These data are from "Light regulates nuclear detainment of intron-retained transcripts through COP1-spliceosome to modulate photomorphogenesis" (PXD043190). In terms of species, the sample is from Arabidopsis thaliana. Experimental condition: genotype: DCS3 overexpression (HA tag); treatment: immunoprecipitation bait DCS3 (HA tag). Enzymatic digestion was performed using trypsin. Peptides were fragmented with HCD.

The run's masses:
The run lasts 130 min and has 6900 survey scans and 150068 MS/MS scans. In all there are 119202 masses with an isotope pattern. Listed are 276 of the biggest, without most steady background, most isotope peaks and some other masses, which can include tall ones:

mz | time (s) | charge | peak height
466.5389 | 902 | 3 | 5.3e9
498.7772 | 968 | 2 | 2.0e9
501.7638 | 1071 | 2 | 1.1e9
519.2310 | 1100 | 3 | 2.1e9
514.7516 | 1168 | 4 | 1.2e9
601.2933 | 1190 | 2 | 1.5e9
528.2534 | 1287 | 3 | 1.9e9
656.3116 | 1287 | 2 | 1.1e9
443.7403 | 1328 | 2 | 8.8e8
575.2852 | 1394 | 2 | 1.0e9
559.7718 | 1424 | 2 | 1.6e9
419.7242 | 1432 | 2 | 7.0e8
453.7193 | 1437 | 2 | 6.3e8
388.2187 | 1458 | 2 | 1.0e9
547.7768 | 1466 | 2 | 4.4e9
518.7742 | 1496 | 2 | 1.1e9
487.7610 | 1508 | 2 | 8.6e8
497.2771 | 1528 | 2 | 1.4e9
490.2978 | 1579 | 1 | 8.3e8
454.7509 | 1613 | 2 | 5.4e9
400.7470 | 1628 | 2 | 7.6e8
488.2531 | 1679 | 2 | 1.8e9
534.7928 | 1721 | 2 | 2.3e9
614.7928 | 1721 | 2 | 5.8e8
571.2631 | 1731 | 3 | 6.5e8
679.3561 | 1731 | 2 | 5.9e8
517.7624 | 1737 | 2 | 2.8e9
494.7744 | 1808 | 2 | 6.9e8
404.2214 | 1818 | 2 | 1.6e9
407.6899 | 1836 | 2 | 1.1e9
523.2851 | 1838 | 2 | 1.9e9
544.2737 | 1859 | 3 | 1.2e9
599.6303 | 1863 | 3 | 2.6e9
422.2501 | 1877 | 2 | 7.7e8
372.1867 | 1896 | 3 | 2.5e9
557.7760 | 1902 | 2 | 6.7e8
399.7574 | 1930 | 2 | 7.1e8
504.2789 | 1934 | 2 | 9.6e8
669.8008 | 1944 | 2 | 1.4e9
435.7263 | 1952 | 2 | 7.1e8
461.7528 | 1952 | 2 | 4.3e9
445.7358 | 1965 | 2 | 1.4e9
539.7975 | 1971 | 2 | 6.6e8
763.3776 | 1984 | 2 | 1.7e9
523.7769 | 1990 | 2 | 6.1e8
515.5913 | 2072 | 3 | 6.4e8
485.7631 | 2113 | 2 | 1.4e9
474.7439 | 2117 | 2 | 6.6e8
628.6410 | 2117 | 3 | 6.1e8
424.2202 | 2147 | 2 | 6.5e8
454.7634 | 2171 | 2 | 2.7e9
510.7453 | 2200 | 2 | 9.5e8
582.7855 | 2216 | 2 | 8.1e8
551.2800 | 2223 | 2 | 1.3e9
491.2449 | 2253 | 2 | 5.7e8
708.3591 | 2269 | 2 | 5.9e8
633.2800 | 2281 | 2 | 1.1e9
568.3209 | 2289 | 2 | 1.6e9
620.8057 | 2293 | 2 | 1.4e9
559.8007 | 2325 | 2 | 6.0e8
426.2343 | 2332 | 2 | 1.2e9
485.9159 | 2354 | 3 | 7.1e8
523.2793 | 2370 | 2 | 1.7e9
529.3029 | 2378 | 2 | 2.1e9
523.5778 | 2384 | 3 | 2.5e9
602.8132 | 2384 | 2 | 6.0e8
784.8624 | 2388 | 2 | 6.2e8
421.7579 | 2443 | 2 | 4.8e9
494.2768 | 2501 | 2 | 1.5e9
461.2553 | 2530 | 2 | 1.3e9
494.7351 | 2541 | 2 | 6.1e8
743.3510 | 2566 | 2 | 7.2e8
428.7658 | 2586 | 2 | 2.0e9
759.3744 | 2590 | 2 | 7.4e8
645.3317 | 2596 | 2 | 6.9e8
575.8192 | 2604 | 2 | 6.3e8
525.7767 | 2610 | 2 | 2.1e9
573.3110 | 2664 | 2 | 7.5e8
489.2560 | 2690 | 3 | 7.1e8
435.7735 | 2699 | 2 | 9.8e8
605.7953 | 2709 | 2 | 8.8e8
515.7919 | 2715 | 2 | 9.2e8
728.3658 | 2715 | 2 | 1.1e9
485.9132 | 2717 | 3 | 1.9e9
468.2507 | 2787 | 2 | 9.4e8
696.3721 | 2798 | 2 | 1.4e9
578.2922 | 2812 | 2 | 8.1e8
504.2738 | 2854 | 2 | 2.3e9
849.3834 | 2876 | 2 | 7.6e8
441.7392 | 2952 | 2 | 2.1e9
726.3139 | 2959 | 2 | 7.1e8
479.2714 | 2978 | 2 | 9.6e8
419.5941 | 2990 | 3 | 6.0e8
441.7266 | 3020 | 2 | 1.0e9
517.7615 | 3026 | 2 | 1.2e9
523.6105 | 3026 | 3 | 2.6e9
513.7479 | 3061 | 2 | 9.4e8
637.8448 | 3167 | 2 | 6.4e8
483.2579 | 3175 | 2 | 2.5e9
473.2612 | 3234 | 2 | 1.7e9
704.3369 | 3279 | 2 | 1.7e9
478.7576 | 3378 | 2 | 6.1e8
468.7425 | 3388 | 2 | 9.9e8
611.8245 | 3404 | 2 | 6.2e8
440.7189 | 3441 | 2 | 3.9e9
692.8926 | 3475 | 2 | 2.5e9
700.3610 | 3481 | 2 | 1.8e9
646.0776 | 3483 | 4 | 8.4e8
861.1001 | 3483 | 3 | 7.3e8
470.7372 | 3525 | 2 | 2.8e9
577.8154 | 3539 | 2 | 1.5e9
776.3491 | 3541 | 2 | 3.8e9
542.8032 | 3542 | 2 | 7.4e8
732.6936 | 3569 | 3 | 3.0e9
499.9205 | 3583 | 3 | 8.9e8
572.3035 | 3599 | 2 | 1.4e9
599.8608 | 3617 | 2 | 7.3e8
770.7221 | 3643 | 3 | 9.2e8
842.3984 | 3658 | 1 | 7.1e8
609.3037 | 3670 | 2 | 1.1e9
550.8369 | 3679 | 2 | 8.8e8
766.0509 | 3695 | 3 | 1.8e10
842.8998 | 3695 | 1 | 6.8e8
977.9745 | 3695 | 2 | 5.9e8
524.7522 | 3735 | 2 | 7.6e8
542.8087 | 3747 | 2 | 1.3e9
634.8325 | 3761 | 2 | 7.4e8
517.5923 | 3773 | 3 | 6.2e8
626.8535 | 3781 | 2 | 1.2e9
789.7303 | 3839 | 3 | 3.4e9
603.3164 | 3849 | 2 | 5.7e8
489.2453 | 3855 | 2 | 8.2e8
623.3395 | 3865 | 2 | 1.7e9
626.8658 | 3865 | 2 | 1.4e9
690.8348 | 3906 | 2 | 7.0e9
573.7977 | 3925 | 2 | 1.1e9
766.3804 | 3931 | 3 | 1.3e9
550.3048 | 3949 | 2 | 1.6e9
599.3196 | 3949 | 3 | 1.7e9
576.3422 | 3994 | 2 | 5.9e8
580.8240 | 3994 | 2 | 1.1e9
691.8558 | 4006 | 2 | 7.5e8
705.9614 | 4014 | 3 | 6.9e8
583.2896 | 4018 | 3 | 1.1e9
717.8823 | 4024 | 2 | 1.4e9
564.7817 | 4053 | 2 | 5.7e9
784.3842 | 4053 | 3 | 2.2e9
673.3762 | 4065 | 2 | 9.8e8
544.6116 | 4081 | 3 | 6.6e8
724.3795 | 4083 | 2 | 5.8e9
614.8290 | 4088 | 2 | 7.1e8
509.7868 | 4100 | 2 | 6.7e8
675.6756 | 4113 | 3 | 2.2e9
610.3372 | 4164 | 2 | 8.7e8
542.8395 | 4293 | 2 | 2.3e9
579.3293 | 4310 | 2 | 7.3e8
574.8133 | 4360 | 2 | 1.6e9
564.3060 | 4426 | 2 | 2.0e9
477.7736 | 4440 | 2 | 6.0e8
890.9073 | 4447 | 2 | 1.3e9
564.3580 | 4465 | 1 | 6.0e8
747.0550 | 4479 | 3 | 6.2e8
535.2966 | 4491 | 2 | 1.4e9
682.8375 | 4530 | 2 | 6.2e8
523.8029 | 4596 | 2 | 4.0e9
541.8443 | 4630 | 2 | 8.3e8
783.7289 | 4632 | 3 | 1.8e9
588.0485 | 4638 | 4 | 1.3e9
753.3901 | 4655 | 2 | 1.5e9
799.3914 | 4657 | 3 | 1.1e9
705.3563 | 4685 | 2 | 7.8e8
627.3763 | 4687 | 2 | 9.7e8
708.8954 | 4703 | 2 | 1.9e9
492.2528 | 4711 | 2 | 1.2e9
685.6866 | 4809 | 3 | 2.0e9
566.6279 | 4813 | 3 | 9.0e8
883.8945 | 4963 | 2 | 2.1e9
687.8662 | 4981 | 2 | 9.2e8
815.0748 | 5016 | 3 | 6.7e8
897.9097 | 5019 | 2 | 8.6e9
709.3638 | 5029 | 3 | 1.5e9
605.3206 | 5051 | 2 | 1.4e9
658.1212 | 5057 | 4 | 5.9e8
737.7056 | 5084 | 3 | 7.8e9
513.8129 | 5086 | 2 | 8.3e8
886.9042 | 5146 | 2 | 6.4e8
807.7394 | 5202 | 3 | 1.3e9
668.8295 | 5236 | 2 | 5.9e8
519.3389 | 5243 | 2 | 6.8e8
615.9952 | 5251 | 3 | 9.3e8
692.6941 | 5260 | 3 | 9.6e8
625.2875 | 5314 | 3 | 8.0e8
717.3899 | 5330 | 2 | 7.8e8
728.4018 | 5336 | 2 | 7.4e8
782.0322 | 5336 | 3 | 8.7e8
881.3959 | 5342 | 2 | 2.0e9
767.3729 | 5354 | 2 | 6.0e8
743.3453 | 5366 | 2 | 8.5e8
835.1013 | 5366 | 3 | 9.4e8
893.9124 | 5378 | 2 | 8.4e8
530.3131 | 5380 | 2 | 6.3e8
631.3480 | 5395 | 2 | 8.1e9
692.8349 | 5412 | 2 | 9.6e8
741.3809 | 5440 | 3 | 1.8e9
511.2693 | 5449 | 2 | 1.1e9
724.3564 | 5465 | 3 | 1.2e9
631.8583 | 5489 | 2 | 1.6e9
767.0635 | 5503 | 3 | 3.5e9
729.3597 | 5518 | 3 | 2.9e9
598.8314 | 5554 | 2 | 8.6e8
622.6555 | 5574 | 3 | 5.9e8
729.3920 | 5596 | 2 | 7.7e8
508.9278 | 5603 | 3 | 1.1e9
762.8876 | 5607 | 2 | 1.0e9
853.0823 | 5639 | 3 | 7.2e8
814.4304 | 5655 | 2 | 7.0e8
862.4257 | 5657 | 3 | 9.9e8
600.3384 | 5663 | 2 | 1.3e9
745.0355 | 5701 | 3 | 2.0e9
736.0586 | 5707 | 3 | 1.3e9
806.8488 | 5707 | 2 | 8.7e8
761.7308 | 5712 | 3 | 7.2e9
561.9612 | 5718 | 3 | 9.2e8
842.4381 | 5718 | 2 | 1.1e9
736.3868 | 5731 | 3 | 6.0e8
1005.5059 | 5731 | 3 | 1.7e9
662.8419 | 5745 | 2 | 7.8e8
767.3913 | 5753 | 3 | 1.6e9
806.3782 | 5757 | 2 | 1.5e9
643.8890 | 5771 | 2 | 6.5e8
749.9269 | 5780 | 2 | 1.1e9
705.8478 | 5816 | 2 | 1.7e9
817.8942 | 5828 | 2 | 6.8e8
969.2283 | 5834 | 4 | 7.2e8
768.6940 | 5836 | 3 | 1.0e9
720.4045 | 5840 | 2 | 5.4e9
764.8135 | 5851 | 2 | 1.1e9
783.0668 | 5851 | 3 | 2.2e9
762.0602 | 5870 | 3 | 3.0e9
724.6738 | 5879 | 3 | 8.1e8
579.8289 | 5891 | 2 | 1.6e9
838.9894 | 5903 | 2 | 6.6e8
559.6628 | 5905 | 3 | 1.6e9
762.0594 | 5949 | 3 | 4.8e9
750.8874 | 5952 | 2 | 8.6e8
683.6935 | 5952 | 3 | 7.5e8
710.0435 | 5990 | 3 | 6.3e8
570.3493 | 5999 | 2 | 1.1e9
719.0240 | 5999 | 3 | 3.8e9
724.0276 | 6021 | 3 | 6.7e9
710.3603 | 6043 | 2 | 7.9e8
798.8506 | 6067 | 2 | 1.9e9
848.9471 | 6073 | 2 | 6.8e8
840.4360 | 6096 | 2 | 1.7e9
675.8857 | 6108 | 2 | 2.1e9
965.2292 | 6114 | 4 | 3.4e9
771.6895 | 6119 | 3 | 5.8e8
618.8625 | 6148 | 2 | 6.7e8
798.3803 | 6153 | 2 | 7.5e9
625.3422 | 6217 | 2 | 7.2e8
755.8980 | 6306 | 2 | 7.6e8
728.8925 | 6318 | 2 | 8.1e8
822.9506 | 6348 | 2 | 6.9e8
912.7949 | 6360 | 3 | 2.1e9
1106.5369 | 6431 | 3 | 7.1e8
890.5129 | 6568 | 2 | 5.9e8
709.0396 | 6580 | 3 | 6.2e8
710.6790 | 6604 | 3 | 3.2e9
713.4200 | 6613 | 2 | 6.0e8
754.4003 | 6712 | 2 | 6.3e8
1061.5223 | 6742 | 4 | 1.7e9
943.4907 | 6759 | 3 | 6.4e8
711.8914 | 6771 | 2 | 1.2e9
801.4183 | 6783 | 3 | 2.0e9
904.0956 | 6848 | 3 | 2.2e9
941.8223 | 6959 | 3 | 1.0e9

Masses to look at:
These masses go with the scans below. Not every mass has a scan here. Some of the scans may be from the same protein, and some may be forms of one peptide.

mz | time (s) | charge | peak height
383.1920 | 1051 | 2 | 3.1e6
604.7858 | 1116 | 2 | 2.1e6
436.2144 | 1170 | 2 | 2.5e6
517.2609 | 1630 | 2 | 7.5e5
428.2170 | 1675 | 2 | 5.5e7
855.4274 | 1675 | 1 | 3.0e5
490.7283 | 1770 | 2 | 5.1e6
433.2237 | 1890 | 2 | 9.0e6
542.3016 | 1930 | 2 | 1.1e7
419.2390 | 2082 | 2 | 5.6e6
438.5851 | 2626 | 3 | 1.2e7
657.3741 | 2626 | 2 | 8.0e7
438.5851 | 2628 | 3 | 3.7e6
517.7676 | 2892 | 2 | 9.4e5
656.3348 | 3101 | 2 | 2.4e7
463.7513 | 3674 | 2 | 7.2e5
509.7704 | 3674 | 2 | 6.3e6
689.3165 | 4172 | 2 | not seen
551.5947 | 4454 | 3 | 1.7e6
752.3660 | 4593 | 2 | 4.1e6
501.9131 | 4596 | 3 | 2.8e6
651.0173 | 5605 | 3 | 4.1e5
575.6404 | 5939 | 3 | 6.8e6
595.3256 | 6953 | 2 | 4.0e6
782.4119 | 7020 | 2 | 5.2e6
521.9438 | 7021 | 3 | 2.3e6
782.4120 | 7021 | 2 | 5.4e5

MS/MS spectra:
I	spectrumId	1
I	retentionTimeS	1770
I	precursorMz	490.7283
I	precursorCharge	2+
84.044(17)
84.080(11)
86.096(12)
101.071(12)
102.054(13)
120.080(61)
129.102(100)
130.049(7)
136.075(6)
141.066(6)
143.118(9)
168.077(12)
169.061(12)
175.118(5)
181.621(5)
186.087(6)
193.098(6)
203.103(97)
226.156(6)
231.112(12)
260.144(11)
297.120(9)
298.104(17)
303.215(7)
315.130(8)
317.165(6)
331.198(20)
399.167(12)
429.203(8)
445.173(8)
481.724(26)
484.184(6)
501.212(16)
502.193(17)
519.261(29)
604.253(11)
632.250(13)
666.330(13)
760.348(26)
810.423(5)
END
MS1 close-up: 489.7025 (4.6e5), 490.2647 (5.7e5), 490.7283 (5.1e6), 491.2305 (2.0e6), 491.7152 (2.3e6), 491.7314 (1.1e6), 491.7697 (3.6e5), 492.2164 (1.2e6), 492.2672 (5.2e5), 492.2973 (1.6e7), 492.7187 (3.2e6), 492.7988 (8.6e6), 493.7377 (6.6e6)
Sequences that fit:
1. QGEFGMKPS | secure
Source protein: Protein PLASTID MOVEMENT IMPAIRED 1 (PMI1, Q9C8E6)
Peak assignments: 84.044 [imm E-H2O], 84.080 [imm K-NH3], 101.071 [a(1)], 102.054 [imm E], 120.080 [imm F], 168.077 [b(2)-H2O], 169.061 [b(2)-NH3], 186.087 [b(2)], 203.103 [y(2)], 226.156 [int. KP], 260.144 [int. MK], 297.120 [b(3)-H2O], 298.104 [b(3)-NH3], 315.130 [b(3)], 317.165 [int. GMK], 331.198 [y(3)], 429.203 [b(8)-H2O++], 445.173 [b(4)-NH3], 481.724 [p-H2O++], 501.212 [b(5)-H2O], 502.193 [b(5)-NH3], 519.261 [y(5)], 632.250 [b(6)-H2O], 666.330 [y(6)], 760.348 [b(7)-H2O]

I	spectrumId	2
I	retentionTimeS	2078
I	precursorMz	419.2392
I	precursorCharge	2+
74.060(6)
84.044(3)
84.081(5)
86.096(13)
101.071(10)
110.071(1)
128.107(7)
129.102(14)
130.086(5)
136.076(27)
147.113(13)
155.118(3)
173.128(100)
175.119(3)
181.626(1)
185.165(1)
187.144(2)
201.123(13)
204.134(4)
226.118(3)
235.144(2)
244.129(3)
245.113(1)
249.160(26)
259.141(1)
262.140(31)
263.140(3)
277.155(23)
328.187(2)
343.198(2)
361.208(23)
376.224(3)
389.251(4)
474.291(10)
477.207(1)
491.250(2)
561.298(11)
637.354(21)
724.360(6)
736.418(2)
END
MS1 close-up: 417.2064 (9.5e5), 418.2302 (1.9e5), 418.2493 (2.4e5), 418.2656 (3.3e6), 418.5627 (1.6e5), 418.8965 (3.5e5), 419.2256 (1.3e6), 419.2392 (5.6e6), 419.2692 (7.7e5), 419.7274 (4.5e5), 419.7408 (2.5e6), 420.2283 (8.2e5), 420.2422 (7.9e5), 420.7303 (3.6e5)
Sequences that fit:
1. TVYLVDK | secure
Source protein: LIM domain-containing protein WLIM1 (WLIM1, Q94JX5)
Peak assignments: 74.060 [a(1)], 84.081 [imm K-NH3], 86.096 [imm L/I], 129.102 [y(1)-H2O], 130.086 [y(1)-NH3], 136.076 [imm Y], 147.113 [y(1)], 173.128 [a(2)], 201.123 [b(2)], 235.144 [int. VY-CO], 244.129 [y(2)-H2O], 245.113 [y(2)-NH3], 249.160 [int. YL-CO], 262.140 [y(2)], 263.140 [int. VY], 277.155 [int. YL], 328.187 [int. LVD], 343.198 [y(3)-H2O], 361.208 [y(3)], 376.224 [int. VYL], 474.291 [y(4)], 491.250 [int. YLVD], 637.354 [y(5)], 736.418 [y(6)]

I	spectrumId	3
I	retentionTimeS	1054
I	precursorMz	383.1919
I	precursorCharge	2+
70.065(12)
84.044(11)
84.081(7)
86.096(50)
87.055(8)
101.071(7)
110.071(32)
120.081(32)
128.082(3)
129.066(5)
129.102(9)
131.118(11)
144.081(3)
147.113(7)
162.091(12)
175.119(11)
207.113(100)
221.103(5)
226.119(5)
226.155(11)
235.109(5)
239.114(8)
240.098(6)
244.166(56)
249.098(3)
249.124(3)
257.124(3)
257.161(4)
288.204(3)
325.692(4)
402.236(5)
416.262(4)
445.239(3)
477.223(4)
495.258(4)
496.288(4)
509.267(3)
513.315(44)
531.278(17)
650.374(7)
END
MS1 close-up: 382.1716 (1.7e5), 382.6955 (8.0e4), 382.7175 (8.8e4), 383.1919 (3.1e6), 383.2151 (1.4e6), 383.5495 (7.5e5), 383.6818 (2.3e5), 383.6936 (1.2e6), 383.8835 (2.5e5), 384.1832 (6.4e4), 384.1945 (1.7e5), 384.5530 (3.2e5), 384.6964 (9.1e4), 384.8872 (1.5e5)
Sequences that fit:
1. SFEGTPK | probable
Source protein: LIM domain-containing protein WLIM1 (WLIM1, Q94JX5)
Peak assignments: 70.065 [imm P], 84.044 [imm E-H2O], 84.081 [imm K-NH3], 120.081 [imm F], 129.102 [y(1)-H2O], 147.113 [y(1)], 207.113 [a(2)], 226.155 [y(2)-H2O], 235.109 [b(2)], 244.166 [y(2)], 402.236 [y(4)], 531.278 [y(5)]

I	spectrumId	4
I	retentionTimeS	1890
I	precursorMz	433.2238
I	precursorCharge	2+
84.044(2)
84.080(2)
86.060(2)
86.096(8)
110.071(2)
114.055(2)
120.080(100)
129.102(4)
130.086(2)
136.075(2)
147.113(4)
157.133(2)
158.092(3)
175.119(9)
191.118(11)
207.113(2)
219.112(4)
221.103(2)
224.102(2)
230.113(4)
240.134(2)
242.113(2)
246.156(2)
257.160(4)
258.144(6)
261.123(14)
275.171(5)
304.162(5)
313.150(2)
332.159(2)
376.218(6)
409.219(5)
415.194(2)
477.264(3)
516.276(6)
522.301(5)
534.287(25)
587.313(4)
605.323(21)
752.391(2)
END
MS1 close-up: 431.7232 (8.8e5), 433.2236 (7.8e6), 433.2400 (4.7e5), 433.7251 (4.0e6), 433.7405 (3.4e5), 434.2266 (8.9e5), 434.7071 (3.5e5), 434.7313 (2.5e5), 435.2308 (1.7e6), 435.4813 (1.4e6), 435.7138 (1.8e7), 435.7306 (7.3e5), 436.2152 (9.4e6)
Sequences that fit:
1. [Acetyl]-AFAGTTQK | secure
Source protein: LIM domain-containing protein WLIM1 (WLIM1, Q94JX5)
Peak assignments: 84.044 [imm Q-NH3], 84.080 [imm K-NH3], 86.060 [a(1)], 114.055 [b(1)], 120.080 [imm F], 129.102 [y(1)-H2O], 130.086 [y(1)-NH3], 147.113 [y(1)], 191.118 [int. FA-CO], 219.112 [int. FA], 230.113 [int. TQ], 257.160 [y(2)-H2O], 258.144 [y(2)-NH3], 261.123 [b(2)], 275.171 [y(2)], 304.162 [a(3)], 332.159 [b(3)], 376.218 [y(3)], 477.264 [y(4)], 516.276 [y(5)-H2O], 534.287 [y(5)], 587.313 [y(6)-H2O], 605.323 [y(6)], 752.391 [y(7)]

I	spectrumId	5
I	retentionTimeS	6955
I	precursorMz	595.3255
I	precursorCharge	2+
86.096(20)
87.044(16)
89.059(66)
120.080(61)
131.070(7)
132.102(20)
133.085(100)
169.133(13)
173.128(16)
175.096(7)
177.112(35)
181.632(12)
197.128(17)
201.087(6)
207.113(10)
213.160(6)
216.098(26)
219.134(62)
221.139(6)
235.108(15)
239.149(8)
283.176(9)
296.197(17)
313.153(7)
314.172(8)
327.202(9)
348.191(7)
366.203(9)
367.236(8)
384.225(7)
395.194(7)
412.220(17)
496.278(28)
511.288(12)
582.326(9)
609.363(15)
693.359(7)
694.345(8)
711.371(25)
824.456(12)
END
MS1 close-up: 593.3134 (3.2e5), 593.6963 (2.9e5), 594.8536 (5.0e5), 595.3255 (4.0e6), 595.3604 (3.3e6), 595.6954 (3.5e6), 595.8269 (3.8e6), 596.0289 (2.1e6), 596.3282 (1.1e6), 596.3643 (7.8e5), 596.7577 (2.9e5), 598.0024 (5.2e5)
Sequences that fit:
1. TNPVVAEIFSL | secure
Source protein: Magnesium-protoporphyrin IX monomethyl ester [oxidative] cyclase, chloroplastic (CRD1, Q9M591)
Peak assignments: 86.096 [imm L/I], 120.080 [imm F], 132.102 [y(1)], 169.133 [int. PV-CO], 197.128 [int. PV], 201.087 [int. AE], 207.113 [int. FS-CO], 216.098 [b(2)], 219.134 [y(2)], 235.108 [int. FS], 296.197 [int. PVV], 313.153 [b(3)], 314.172 [int. AEI], 348.191 [y(3)-H2O], 366.203 [y(3)], 367.236 [int. PVVA], 384.225 [a(4)], 395.194 [b(4)-NH3], 412.220 [b(4)], 496.278 [int. PVVAE], 511.288 [b(5)], 582.326 [b(6)], 609.363 [int. PVVAEI], 693.359 [b(7)-H2O], 694.345 [b(7)-NH3], 711.371 [b(7)], 824.456 [b(8)]

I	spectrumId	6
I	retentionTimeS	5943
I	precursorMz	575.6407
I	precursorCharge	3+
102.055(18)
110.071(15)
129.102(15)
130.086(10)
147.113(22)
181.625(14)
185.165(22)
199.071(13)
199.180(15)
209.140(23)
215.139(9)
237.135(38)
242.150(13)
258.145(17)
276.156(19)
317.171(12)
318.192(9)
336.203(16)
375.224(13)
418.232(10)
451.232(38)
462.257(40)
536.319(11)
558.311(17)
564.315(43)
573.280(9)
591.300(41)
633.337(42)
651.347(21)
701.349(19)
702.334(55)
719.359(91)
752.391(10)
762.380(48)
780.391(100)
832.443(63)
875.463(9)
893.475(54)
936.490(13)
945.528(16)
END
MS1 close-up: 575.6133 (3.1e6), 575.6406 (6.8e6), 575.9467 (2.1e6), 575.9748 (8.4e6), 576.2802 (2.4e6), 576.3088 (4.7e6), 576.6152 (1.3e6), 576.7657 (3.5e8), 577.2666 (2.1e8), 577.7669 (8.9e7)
Sequences that fit:
1. HVVDLSELIQESVEK | secure
Source protein: Protein PLASTID MOVEMENT IMPAIRED 1 (PMI1, Q9C8E6)
Peak assignments: 102.055 [imm E], 110.071 [imm H], 129.102 [y(1)-H2O], 130.086 [y(1)-NH3], 147.113 [y(1)], 209.140 [a(2)], 237.135 [b(2)], 242.150 [int. IQ], 258.145 [y(2)-H2O], 276.156 [y(2)], 317.171 [b(6)-H2O++], 318.192 [b(3)-H2O], 336.203 [b(3)], 375.224 [y(3)], 451.232 [b(4)], 462.257 [y(4)], 536.319 [a(5)], 564.315 [b(5)], 591.300 [y(5)], 633.337 [b(6)-H2O], 651.347 [b(6)], 701.349 [y(6)-H2O], 702.334 [y(6)-NH3], 719.359 [y(6)], 752.391 [a(7)], 762.380 [b(7)-H2O], 780.391 [b(7)], 832.443 [y(7)], 875.463 [b(8)-H2O], 893.475 [b(8)], 945.528 [y(8)]

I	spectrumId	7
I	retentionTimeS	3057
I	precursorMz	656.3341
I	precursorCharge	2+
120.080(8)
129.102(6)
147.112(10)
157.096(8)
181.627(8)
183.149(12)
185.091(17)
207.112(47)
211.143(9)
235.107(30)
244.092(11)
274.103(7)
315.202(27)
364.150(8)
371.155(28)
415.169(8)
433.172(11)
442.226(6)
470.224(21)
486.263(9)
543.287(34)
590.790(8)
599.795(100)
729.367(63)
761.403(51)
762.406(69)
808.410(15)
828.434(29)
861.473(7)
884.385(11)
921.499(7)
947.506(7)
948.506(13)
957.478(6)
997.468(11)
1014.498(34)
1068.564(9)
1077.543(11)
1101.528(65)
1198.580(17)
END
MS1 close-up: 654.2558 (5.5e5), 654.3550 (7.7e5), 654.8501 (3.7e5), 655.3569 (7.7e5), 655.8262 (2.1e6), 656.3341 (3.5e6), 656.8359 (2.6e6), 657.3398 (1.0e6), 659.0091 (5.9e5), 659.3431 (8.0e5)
Sequences that fit:
1. IPSGEVWGGNPAK | secure
Source protein: Gamma carbonic anhydrase 2, mitochondrial (GAMMACA2, Q9C6B3) (or a close relative)
Peak assignments: 129.102 [y(1)-H2O], 147.112 [y(1)], 157.096 [int. PS-CO], 183.149 [a(2)], 185.091 [int. PS], 211.143 [b(2)], 274.103 [int. SGE], 315.202 [y(3)], 371.155 [int. PSGE], 415.169 [int. WGGN], 470.224 [int. PSGEV], 486.263 [y(5)], 543.287 [y(6)], 590.790 [y(12)-H2O++], 599.795 [y(12)++], 729.367 [y(7)], 828.434 [y(8)], 957.478 [y(9)], 997.468 [b(10)], 1014.498 [y(10)], 1101.528 [y(11)], 1198.580 [y(12)]

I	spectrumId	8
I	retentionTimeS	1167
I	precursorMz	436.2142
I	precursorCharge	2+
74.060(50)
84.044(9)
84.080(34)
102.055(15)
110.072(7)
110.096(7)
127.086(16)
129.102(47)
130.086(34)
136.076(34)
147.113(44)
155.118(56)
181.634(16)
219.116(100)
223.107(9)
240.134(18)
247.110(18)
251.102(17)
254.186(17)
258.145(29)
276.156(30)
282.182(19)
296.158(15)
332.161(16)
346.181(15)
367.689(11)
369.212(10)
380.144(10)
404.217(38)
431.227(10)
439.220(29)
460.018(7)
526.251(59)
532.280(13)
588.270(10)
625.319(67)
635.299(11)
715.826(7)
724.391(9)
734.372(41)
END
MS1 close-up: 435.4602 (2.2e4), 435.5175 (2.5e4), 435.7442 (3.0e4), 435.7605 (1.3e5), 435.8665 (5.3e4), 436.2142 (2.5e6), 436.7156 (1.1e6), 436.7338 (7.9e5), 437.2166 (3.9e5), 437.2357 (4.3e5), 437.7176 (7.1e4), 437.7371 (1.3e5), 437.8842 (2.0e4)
Sequences that fit:
1. M[Oxidation]VVSYEK | secure
Source protein: Magnesium-protoporphyrin IX monomethyl ester [oxidative] cyclase, chloroplastic (CRD1, Q9M591)
Peak assignments: 84.044 [imm E-H2O], 84.080 [imm K-NH3], 102.055 [imm E], 129.102 [y(1)-H2O], 130.086 [y(1)-NH3], 136.076 [imm Y], 147.113 [y(1)], 219.116 [a(2)], 223.107 [int. SY-CO], 247.110 [b(2)], 251.102 [int. SY], 258.145 [y(2)-H2O], 276.156 [y(2)], 282.182 [b(3)-CH4SO], 346.181 [b(3)], 369.212 [b(4)-CH4SO], 380.144 [int. SYE], 404.217 [p-CH4SO++], 439.220 [y(3)], 526.251 [y(4)], 532.280 [b(5)-CH4SO], 625.319 [y(5)], 724.391 [y(6)]

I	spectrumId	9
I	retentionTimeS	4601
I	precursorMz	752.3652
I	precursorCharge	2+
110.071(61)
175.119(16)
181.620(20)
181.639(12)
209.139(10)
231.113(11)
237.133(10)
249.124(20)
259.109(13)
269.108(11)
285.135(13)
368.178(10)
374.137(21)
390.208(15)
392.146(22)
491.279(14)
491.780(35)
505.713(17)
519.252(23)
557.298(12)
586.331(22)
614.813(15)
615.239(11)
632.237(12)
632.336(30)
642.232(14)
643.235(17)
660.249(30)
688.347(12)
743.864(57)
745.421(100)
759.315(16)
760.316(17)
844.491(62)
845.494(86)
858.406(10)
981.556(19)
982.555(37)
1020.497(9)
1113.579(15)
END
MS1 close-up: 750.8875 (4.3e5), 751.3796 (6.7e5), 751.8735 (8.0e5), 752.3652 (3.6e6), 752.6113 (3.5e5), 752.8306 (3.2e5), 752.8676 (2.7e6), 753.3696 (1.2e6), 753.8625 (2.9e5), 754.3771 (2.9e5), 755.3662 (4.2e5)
Sequences that fit:
1. EFDMHVIIETNR | secure
Source protein: Magnesium-protoporphyrin IX monomethyl ester [oxidative] cyclase, chloroplastic (CRD1, Q9M591)
Peak assignments: 110.071 [imm H], 175.119 [y(1)], 209.139 [int. HV-CO], 237.133 [int. HV], 249.124 [a(2)], 259.109 [b(2)-H2O], 269.108 [int. MH], 368.178 [int. MHV], 374.137 [b(3)-H2O], 390.208 [y(3)], 392.146 [b(3)], 491.279 [y(8)++], 519.252 [y(4)], 632.336 [y(5)], 642.232 [b(5)-H2O], 660.249 [b(5)], 745.421 [y(6)], 759.315 [b(6)], 844.491 [y(7)], 981.556 [y(8)]

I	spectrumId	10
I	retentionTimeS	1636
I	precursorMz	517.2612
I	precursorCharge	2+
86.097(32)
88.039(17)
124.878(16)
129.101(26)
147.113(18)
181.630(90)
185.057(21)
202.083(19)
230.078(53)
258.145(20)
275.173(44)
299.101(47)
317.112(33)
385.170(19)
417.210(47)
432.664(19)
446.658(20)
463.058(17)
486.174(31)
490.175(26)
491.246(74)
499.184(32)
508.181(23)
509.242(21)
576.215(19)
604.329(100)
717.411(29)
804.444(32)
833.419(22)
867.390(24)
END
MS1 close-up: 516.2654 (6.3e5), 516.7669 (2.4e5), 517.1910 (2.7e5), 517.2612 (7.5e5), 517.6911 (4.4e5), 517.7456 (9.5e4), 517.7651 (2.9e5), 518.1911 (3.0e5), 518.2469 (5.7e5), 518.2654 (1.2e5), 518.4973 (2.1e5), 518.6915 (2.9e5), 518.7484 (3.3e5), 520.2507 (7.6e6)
Sequences that fit:
1. DNSLISEQK | secure
Source protein: F10B6.11 (Q9LQV9)
Peak assignments: 86.097 [imm L/I], 88.039 [a(1)], 129.101 [y(1)-H2O], 147.113 [y(1)], 202.083 [a(2)], 230.078 [b(2)], 258.145 [y(2)-NH3], 275.173 [y(2)], 299.101 [b(3)-H2O], 317.112 [b(3)], 491.246 [y(4)], 604.329 [y(5)], 717.411 [y(6)], 804.444 [y(7)]

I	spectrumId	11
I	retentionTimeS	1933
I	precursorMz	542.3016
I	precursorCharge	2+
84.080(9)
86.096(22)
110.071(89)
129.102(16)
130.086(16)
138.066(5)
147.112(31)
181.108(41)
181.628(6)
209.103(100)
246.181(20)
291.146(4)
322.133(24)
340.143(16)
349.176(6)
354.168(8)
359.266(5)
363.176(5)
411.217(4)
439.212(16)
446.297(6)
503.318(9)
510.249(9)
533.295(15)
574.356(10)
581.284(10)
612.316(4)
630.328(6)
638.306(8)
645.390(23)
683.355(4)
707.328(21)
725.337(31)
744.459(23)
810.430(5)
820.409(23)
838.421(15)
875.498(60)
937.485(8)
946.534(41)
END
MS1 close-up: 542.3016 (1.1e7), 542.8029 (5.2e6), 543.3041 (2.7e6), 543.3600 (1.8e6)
Sequences that fit:
1. HAMVAAGSLVK | secure
Source protein: Gamma carbonic anhydrase 2, mitochondrial (GAMMACA2, Q9C6B3)
Peak assignments: 84.080 [imm K-NH3], 86.096 [imm L/I], 110.071 [imm H], 129.102 [y(1)-H2O], 130.086 [y(1)-NH3], 147.112 [y(1)], 181.108 [a(2)], 209.103 [b(2)], 246.181 [y(2)], 291.146 [b(6)++], 322.133 [b(3)-H2O], 340.143 [b(3)], 354.168 [b(8)-H2O++], 359.266 [y(3)], 363.176 [b(8)++], 411.217 [a(4)], 439.212 [b(4)], 446.297 [y(4)], 503.318 [y(5)], 510.249 [b(5)], 533.295 [p-H2O++], 574.356 [y(6)], 581.284 [b(6)], 638.306 [b(7)], 645.390 [y(7)], 707.328 [b(8)-H2O], 725.337 [b(8)], 744.459 [y(8)], 810.430 [a(9)], 820.409 [b(9)-H2O], 838.421 [b(9)], 875.498 [y(9)], 937.485 [b(10)], 946.534 [y(10)]

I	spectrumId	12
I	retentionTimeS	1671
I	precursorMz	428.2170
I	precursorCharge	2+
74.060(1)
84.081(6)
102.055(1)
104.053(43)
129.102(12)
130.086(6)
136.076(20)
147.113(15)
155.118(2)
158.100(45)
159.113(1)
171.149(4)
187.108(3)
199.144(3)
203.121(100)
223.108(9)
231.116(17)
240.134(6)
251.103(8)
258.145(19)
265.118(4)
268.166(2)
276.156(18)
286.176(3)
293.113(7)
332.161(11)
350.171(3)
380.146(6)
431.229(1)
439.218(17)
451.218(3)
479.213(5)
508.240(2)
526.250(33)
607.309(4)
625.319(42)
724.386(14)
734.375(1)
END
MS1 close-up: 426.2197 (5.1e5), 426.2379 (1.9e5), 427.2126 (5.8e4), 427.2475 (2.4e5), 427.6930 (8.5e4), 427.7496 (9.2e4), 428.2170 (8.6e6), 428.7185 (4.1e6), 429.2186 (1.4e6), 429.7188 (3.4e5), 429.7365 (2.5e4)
Against scan 8, the neutral mass is about 15.99 Da lighter. The peaks in common include scan 8's y(1), y(2), y(3), y(4), y(5) and y(6). Shifted by that mass: that scan's b(2) to 231.116.
Sequences that fit:
1. MVVSYEK | secure
Source protein: Magnesium-protoporphyrin IX monomethyl ester [oxidative] cyclase, chloroplastic (CRD1, Q9M591)
Peak assignments: 84.081 [imm K-NH3], 102.055 [imm E], 104.053 [imm M], 129.102 [y(1)-H2O], 130.086 [y(1)-NH3], 136.076 [imm Y], 147.113 [y(1)], 159.113 [int. VS-CO], 171.149 [int. VV-CO], 187.108 [int. VS], 199.144 [int. VV], 203.121 [a(2)], 223.108 [int. SY-CO], 231.116 [b(2)], 251.103 [int. SY], 258.145 [y(2)-H2O], 265.118 [int. YE-CO], 268.166 [int. VVS-H2O], 276.156 [y(2)], 286.176 [int. VVS], 293.113 [int. YE], 332.161 [int. VSY-H2O], 350.171 [int. VSY], 380.146 [int. SYE], 439.218 [y(3)], 479.213 [int. VSYE], 508.240 [y(4)-H2O], 526.250 [y(4)], 607.309 [y(5)-H2O], 625.319 [y(5)], 724.386 [y(6)]

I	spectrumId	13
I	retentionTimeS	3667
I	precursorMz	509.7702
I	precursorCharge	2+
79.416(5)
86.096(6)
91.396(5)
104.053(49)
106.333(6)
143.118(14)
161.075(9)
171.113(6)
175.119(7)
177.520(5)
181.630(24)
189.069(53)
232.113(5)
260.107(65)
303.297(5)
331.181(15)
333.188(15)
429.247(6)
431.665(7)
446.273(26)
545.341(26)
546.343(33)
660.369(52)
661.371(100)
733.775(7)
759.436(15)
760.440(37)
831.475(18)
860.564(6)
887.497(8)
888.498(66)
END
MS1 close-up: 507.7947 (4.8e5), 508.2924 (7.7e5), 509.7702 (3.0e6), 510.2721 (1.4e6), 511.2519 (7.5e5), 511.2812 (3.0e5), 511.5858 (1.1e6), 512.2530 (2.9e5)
Sequences that fit:
1. MGAVDVLTGR | secure
Source protein: Peroxidase 57 (PER57, Q43729)
Peak assignments: 86.096 [imm L/I], 104.053 [imm M], 143.118 [int. AV-CO], 161.075 [a(2)], 171.113 [int. AV], 175.119 [y(1)], 189.069 [b(2)], 232.113 [a(3)], 260.107 [b(3)], 333.188 [y(3)], 429.247 [y(4)-NH3], 446.273 [y(4)], 545.341 [y(5)], 660.369 [y(6)], 759.436 [y(7)], 887.497 [y(9)]

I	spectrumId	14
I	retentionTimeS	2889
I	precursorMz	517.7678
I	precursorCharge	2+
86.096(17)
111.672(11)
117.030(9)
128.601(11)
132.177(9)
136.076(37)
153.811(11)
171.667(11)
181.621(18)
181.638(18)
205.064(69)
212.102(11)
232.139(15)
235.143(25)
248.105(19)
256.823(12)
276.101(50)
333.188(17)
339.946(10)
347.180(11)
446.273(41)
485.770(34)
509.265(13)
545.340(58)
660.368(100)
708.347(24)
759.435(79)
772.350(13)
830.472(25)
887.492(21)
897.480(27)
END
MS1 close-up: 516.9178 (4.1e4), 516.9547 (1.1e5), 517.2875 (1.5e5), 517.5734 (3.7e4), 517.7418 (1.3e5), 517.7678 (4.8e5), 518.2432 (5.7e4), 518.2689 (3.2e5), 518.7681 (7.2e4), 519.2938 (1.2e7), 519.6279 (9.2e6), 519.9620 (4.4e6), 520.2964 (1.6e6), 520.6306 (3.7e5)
Relative to scan 13, this peptide measures about 16.00 Da heavier. Shared peaks include scan 13's y(3), y(4), y(5), y(6), y(7) and y(9). Moved by the same mass: scan 13's b(2) to 205.064, b(3) to 276.101.
Sequences that fit:
1. M[Oxidation]GAVDVLTGR | secure
Source protein: Peroxidase 57 (PER57, Q43729)
Peak assignments: 86.096 [imm L/I], 205.064 [b(2)], 212.102 [b(3)-CH4SO], 232.139 [y(2)], 248.105 [a(3)], 276.101 [b(3)], 333.188 [y(3)], 446.273 [y(4)], 485.770 [p-CH4SO++], 545.340 [y(5)], 660.368 [y(6)], 759.435 [y(7)], 830.472 [y(8)], 887.492 [y(9)]

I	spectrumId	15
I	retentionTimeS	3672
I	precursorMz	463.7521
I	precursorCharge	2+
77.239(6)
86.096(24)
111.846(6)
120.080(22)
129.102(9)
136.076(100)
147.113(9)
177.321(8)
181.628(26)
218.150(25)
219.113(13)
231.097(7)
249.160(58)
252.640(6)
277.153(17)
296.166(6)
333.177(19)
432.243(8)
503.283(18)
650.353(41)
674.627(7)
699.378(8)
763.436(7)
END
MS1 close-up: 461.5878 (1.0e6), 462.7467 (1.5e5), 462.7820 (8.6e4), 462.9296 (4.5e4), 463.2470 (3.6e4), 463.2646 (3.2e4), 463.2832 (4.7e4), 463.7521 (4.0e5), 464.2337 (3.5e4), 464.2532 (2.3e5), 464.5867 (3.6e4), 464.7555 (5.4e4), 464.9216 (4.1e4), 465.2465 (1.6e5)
Sequences that fit:
1. YLFAVDAK | secure
Source protein: Protein PLASTID MOVEMENT IMPAIRED 1 (PMI1, Q9C8E6)
Peak assignments: 86.096 [imm L/I], 120.080 [imm F], 129.102 [y(1)-H2O], 136.076 [imm Y], 147.113 [y(1)], 218.150 [y(2)], 219.113 [int. FA], 249.160 [a(2)], 277.153 [b(2)], 333.177 [y(3)], 432.243 [y(4)], 503.283 [y(5)], 650.353 [y(6)], 763.436 [y(7)]

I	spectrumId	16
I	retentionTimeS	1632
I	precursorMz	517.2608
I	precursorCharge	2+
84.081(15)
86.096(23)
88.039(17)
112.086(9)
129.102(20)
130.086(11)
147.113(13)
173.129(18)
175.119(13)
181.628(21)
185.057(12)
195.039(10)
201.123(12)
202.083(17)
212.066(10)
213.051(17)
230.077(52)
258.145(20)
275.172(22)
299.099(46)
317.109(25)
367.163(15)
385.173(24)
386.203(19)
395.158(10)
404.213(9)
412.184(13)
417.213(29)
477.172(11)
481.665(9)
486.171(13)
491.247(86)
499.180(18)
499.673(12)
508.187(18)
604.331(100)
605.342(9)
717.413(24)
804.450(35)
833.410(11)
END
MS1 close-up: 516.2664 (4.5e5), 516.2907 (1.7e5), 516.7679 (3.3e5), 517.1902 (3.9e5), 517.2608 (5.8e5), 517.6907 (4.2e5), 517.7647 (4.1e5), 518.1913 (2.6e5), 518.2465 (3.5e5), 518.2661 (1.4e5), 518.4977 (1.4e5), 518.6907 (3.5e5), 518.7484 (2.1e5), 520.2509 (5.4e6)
The same precursor as scan 10 and at about the same time. The peaks in common include scan 10's b(2), b(3), y(1), y(2), y(4), y(5), y(6) and y(7).
Sequences that fit:
1. DNSLISEQK | secure
Source protein: F10B6.11 (Q9LQV9)
Peak assignments: 84.081 [imm K-NH3], 86.096 [imm L/I], 88.039 [a(1)], 129.102 [y(1)-H2O], 130.086 [y(1)-NH3], 147.113 [y(1)], 173.129 [int. SL-CO], 201.123 [int. SL], 202.083 [a(2)], 212.066 [b(2)-H2O], 213.051 [b(2)-NH3], 230.077 [b(2)], 258.145 [y(2)-NH3], 275.172 [y(2)], 299.099 [b(3)-H2O], 317.109 [b(3)], 386.203 [y(3)-H2O], 404.213 [y(3)], 412.184 [b(4)-H2O], 491.247 [y(4)], 604.331 [y(5)], 717.413 [y(6)], 804.450 [y(7)]

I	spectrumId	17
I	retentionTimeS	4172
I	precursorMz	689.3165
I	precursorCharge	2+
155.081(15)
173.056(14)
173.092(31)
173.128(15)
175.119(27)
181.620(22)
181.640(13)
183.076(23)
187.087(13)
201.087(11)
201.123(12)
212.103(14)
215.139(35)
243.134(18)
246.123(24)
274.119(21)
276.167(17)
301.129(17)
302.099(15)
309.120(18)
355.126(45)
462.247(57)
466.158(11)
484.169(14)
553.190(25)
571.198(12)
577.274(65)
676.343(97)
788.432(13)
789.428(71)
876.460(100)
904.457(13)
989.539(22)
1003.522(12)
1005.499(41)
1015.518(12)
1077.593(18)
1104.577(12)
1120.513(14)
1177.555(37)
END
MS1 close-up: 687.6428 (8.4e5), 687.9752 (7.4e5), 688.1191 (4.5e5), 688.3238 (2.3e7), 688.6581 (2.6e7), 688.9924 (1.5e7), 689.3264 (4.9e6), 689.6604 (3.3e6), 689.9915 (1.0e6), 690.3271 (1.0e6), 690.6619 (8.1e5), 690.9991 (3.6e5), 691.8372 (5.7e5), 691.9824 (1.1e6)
Sequences that fit:
1. EAGDESIVDWTR | secure
Source protein: Adenine nucleotide alpha hydrolases-like superfamily protein (RD2, Q94II5)
Peak assignments: 173.056 [int. GD], 173.092 [a(2)], 173.128 [int. SI-CO], 175.119 [y(1)], 183.076 [b(2)-H2O], 201.087 [b(2)], 201.123 [int. SI], 276.167 [y(2)], 302.099 [int. GDE], 355.126 [b(4)-H2O], 462.247 [y(3)], 484.169 [b(5)-H2O], 571.198 [b(6)-H2O], 577.274 [y(4)], 676.343 [y(5)], 789.428 [y(6)], 876.460 [y(7)], 1005.499 [y(8)], 1177.555 [y(10)]

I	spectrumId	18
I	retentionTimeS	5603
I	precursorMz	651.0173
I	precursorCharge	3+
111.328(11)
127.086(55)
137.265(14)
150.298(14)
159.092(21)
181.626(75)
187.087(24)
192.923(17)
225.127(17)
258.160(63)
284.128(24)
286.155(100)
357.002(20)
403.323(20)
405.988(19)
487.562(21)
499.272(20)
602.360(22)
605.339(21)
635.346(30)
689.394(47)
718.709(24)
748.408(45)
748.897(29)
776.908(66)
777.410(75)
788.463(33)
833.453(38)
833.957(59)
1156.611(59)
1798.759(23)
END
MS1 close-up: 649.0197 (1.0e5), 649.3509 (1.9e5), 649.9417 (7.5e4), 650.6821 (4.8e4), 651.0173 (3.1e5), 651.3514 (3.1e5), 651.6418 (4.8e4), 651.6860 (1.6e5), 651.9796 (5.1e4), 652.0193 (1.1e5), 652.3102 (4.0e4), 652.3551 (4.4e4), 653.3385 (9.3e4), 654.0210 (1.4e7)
Sequences that fit:
1. VWLGPELGSSHVSGLSLGR | probable
Source protein: Uncharacterized protein (At2g15020, A0A5S9WY75)
Peak assignments: 159.092 [imm W], 258.160 [a(2)], 286.155 [b(2)], 602.360 [y(6)], 635.346 [y(13)++], 689.394 [y(7)], 748.408 [y(15)++], 776.908 [y(16)++], 777.410 [y(16)++ 13C], 788.463 [y(8)], 833.453 [y(17)++], 833.957 [y(17)++ 13C], 1156.611 [y(12)]

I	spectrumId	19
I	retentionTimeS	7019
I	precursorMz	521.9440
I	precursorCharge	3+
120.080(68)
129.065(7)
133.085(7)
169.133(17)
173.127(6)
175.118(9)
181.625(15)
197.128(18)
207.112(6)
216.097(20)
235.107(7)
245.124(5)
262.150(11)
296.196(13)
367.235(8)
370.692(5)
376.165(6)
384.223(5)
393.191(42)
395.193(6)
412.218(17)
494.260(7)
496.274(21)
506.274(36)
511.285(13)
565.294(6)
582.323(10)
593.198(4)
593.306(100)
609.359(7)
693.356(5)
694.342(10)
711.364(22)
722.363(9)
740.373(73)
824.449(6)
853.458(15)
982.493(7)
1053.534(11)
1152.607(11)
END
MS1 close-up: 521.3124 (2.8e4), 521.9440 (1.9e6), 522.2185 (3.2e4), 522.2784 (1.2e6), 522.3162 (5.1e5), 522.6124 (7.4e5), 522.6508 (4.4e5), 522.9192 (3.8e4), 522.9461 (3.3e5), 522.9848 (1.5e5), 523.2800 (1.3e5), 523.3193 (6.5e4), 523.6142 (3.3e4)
Relative to scan 5, this peptide measures about 374.17 Da heavier. The peaks in common include that scan's b(2), b(4), b(5), b(6), b(7) and b(8). Shifted by that mass: that scan's y(1) to 506.274 (y(4) here), y(2) to 593.306 (y(5) here), y(3) to 740.373 (y(6) here).
Sequences that fit:
1. TNPVVAEIFSLMSR | secure
Source protein: Magnesium-protoporphyrin IX monomethyl ester [oxidative] cyclase, chloroplastic (CRD1, Q9M591)
Peak assignments: 120.080 [imm F], 169.133 [int. PV-CO], 175.118 [y(1)], 197.128 [int. PV], 207.112 [int. FS-CO], 216.097 [b(2)], 235.107 [int. FS], 245.124 [y(2)-NH3], 262.150 [y(2)], 296.196 [int. PVV], 367.235 [int. PVVA], 370.692 [y(6)++], 376.165 [y(3)-NH3], 384.223 [a(4)], 393.191 [y(3)], 395.193 [b(4)-NH3], 412.218 [b(4)], 494.260 [b(5)-NH3], 496.274 [int. PVVAE], 506.274 [y(4)], 511.285 [b(5)], 565.294 [b(6)-NH3], 582.323 [b(6)], 593.306 [y(5)], 609.359 [int. PVVAEI], 693.356 [b(7)-H2O], 694.342 [b(7)-NH3], 711.364 [b(7)], 722.363 [y(6)-H2O], 740.373 [y(6)], 824.449 [b(8)], 853.458 [y(7)], 982.493 [y(8)], 1053.534 [y(9)], 1152.607 [y(10)]

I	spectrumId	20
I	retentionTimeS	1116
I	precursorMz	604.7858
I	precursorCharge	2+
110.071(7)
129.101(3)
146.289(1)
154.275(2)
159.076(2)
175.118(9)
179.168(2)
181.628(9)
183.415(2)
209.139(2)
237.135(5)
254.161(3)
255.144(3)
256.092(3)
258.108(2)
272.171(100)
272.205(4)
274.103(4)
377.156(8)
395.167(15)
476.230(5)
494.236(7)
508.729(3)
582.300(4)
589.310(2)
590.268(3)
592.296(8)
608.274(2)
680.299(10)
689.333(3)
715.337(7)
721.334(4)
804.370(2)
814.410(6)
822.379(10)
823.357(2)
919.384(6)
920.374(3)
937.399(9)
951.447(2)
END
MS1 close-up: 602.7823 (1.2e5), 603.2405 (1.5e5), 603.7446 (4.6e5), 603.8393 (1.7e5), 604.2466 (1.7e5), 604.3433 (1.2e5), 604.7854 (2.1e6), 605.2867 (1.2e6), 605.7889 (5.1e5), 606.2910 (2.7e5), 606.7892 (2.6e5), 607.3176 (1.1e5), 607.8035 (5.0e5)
Sequences that fit:
1. EQHVNVDDPR | secure
Source protein: Protein PLASTID MOVEMENT IMPAIRED 1 (PMI1, Q9C8E6)
Peak assignments: 110.071 [imm H], 175.118 [y(1)], 209.139 [int. HV-CO], 237.135 [int. HV], 254.161 [y(2)-H2O], 255.144 [y(2)-NH3], 258.108 [b(2)], 272.171 [y(2)], 377.156 [b(3)-H2O], 395.167 [b(3)], 476.230 [y(8)++], 494.236 [b(4)], 508.729 [b(9)-H2O++], 590.268 [b(5)-H2O], 608.274 [b(5)], 689.333 [b(6)-H2O], 715.337 [y(6)], 804.370 [b(7)-H2O], 814.410 [y(7)], 822.379 [b(7)], 919.384 [b(8)-H2O], 920.374 [b(8)-NH3], 937.399 [b(8)], 951.447 [y(8)]

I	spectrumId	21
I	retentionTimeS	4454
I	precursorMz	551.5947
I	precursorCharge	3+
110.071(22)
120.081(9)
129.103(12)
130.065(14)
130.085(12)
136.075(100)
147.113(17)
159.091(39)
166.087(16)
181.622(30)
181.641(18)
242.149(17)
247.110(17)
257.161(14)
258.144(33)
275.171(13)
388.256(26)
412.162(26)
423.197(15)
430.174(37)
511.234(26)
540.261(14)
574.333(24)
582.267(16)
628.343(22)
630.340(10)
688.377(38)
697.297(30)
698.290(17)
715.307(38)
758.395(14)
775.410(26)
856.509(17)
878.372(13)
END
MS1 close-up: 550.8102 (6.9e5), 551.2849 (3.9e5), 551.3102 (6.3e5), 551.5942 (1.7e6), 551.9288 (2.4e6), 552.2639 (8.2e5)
Sequences that fit:
1. EYHVADYSNWLQK | secure
Source protein: Tetraspanin-7 (TET7, Q9SUD4)
Peak assignments: 110.071 [imm H], 129.103 [y(1)-H2O], 130.085 [y(1)-NH3], 136.075 [imm Y], 147.113 [y(1)], 159.091 [imm W], 242.149 [int. LQ], 257.161 [y(2)-H2O], 258.144 [y(2)-NH3], 275.171 [y(2)], 388.256 [y(3)], 412.162 [b(3)-H2O], 423.197 [int. HVAD], 430.174 [b(3)], 511.234 [b(4)-H2O], 574.333 [y(4)], 582.267 [b(5)-H2O], 688.377 [y(5)], 697.297 [b(6)-H2O], 715.307 [b(6)], 775.410 [y(6)], 878.372 [b(7)]

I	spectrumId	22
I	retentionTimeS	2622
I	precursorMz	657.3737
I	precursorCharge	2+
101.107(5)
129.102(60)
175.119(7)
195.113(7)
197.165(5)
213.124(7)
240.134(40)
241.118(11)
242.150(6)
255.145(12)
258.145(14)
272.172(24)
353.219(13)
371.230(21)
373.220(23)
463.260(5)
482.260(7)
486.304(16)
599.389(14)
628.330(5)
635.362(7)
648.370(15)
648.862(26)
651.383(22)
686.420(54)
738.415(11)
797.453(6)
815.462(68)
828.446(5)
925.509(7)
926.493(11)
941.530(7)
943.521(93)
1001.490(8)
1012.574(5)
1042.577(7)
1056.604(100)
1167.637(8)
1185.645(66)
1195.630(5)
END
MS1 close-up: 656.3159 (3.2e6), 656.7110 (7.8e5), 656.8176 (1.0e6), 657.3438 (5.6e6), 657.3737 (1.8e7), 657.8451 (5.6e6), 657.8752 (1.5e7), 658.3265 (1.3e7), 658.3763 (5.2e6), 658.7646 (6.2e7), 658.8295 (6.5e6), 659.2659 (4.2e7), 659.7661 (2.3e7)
Sequences that fit:
1. KEIQESLLTPR | secure
Source protein: Magnesium-protoporphyrin IX monomethyl ester [oxidative] cyclase, chloroplastic (CRD1, Q9M591)
Peak assignments: 101.107 [a(1)], 175.119 [y(1)], 240.134 [b(2)-H2O], 241.118 [b(2)-NH3], 242.150 [int. IQ], 255.145 [y(2)-NH3], 258.145 [b(2)], 272.172 [y(2)], 353.219 [b(3)-H2O], 371.230 [b(3)], 373.220 [y(3)], 463.260 [y(8)-H2O++], 482.260 [b(4)-NH3], 486.304 [y(4)], 599.389 [y(5)], 628.330 [b(5)], 648.370 [p-H2O++], 648.862 [p-NH3++], 686.420 [y(6)], 797.453 [y(7)-H2O], 815.462 [y(7)], 828.446 [b(7)], 925.509 [y(8)-H2O], 926.493 [y(8)-NH3], 941.530 [b(8)], 943.521 [y(8)], 1042.577 [b(9)], 1056.604 [y(9)], 1167.637 [y(10)-H2O], 1185.645 [y(10)]

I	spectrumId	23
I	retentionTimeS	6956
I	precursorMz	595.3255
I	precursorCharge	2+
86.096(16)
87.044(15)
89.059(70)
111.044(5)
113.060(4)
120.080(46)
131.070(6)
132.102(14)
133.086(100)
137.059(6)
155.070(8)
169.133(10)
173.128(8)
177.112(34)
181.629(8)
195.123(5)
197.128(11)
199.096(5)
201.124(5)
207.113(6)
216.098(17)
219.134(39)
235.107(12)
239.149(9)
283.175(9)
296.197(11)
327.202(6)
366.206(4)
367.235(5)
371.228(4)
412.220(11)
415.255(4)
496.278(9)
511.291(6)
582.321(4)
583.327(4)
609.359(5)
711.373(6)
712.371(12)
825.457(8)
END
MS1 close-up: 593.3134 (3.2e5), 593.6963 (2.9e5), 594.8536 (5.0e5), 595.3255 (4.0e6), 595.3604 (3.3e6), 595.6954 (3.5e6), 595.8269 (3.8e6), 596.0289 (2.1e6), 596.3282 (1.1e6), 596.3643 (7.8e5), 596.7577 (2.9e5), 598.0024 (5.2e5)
Same precursor as scan 5 and at about the same time. Shared peaks include scan 5's b(2), b(4), b(5), b(6), b(7), y(1), y(2) and y(3).
Sequences that fit:
1. TNPVVAEIFSL | secure
Source protein: Magnesium-protoporphyrin IX monomethyl ester [oxidative] cyclase, chloroplastic (CRD1, Q9M591)
Peak assignments: 86.096 [imm L/I], 120.080 [imm F], 132.102 [y(1)], 201.124 [y(2)-H2O], 216.098 [b(2)], 219.134 [y(2)], 296.197 [int. PVV], 366.206 [y(3)], 367.235 [int. PVVA], 412.220 [b(4)], 496.278 [int. PVVAE], 511.291 [b(5)], 582.321 [b(6)], 609.359 [int. PVVAEI], 711.373 [b(7)]

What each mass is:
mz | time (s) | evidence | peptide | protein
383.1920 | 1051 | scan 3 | SFEGTPK | WLIM1
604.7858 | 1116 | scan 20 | EQHVNVDDPR | PMI1
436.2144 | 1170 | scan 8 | M[Oxidation]VVSYEK | CRD1
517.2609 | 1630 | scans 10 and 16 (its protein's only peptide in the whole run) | DNSLISEQK | F10B6.11 (Q9LQV9) (rests on one peptide)
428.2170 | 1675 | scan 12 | MVVSYEK | CRD1
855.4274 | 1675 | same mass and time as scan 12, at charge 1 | MVVSYEK | CRD1
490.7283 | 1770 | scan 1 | QGEFGMKPS | PMI1
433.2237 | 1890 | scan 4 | [Acetyl]-AFAGTTQK | WLIM1
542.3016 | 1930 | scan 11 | HAMVAAGSLVK | GAMMACA2
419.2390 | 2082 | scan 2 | TVYLVDK | WLIM1
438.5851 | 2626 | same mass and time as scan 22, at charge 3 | KEIQESLLTPR | CRD1
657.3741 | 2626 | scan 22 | KEIQESLLTPR | CRD1
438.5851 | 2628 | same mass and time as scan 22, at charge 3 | KEIQESLLTPR | CRD1
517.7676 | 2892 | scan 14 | M[Oxidation]GAVDVLTGR | PER57
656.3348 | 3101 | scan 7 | IPSGEVWGGNPAK | GAMMACA2 (or a close relative)
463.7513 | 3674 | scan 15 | YLFAVDAK | PMI1
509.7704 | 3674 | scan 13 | MGAVDVLTGR | PER57
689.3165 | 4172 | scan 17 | EAGDESIVDWTR | RD2
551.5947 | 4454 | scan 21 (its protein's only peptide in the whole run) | EYHVADYSNWLQK | TET7 (rests on one peptide)
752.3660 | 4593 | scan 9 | EFDMHVIIETNR | CRD1
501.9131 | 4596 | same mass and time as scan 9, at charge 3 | EFDMHVIIETNR | CRD1
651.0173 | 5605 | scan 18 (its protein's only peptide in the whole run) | VWLGPELGSSHVSGLSLGR | Uncharacterized protein (A0A5S9WY75) (rests on one peptide)
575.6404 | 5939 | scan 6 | HVVDLSELIQESVEK | PMI1
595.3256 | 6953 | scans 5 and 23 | TNPVVAEIFSL | CRD1
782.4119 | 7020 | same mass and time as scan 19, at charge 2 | TNPVVAEIFSLMSR | CRD1
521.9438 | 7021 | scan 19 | TNPVVAEIFSLMSR | CRD1
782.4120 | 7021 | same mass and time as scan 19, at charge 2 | TNPVVAEIFSLMSR | CRD1

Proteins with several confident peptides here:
- Scans 1, 6, 15 and 20: 4 peptides of Protein PLASTID MOVEMENT IMPAIRED 1 (PMI1, Q9C8E6). These scans cover residues 222-229, 236-250, 297-305 and 420-429 of its 843 residues.
- Scans 2, 3 and 4: 3 peptides of LIM domain-containing protein WLIM1 (WLIM1, Q94JX5). These scans cover residues 2-9, 16-22 and 75-81 of its 190 residues.
- Scans 5, 8, 9, 12, 19, 22 and 23: 5 peptides of Magnesium-protoporphyrin IX monomethyl ester [oxidative] cyclase, chloroplastic (CRD1, Q9M591). These scans cover residues 59-69, 160-173, 314-325 and 349-355 of its 409 residues.
- Scans 7 and 11: 2 peptides of Gamma carbonic anhydrase 2, mitochondrial (GAMMACA2, Q9C6B3). These scans cover residues 160-170 and 175-187 of its 278 residues. 1 of the peptides could also come from a close relative.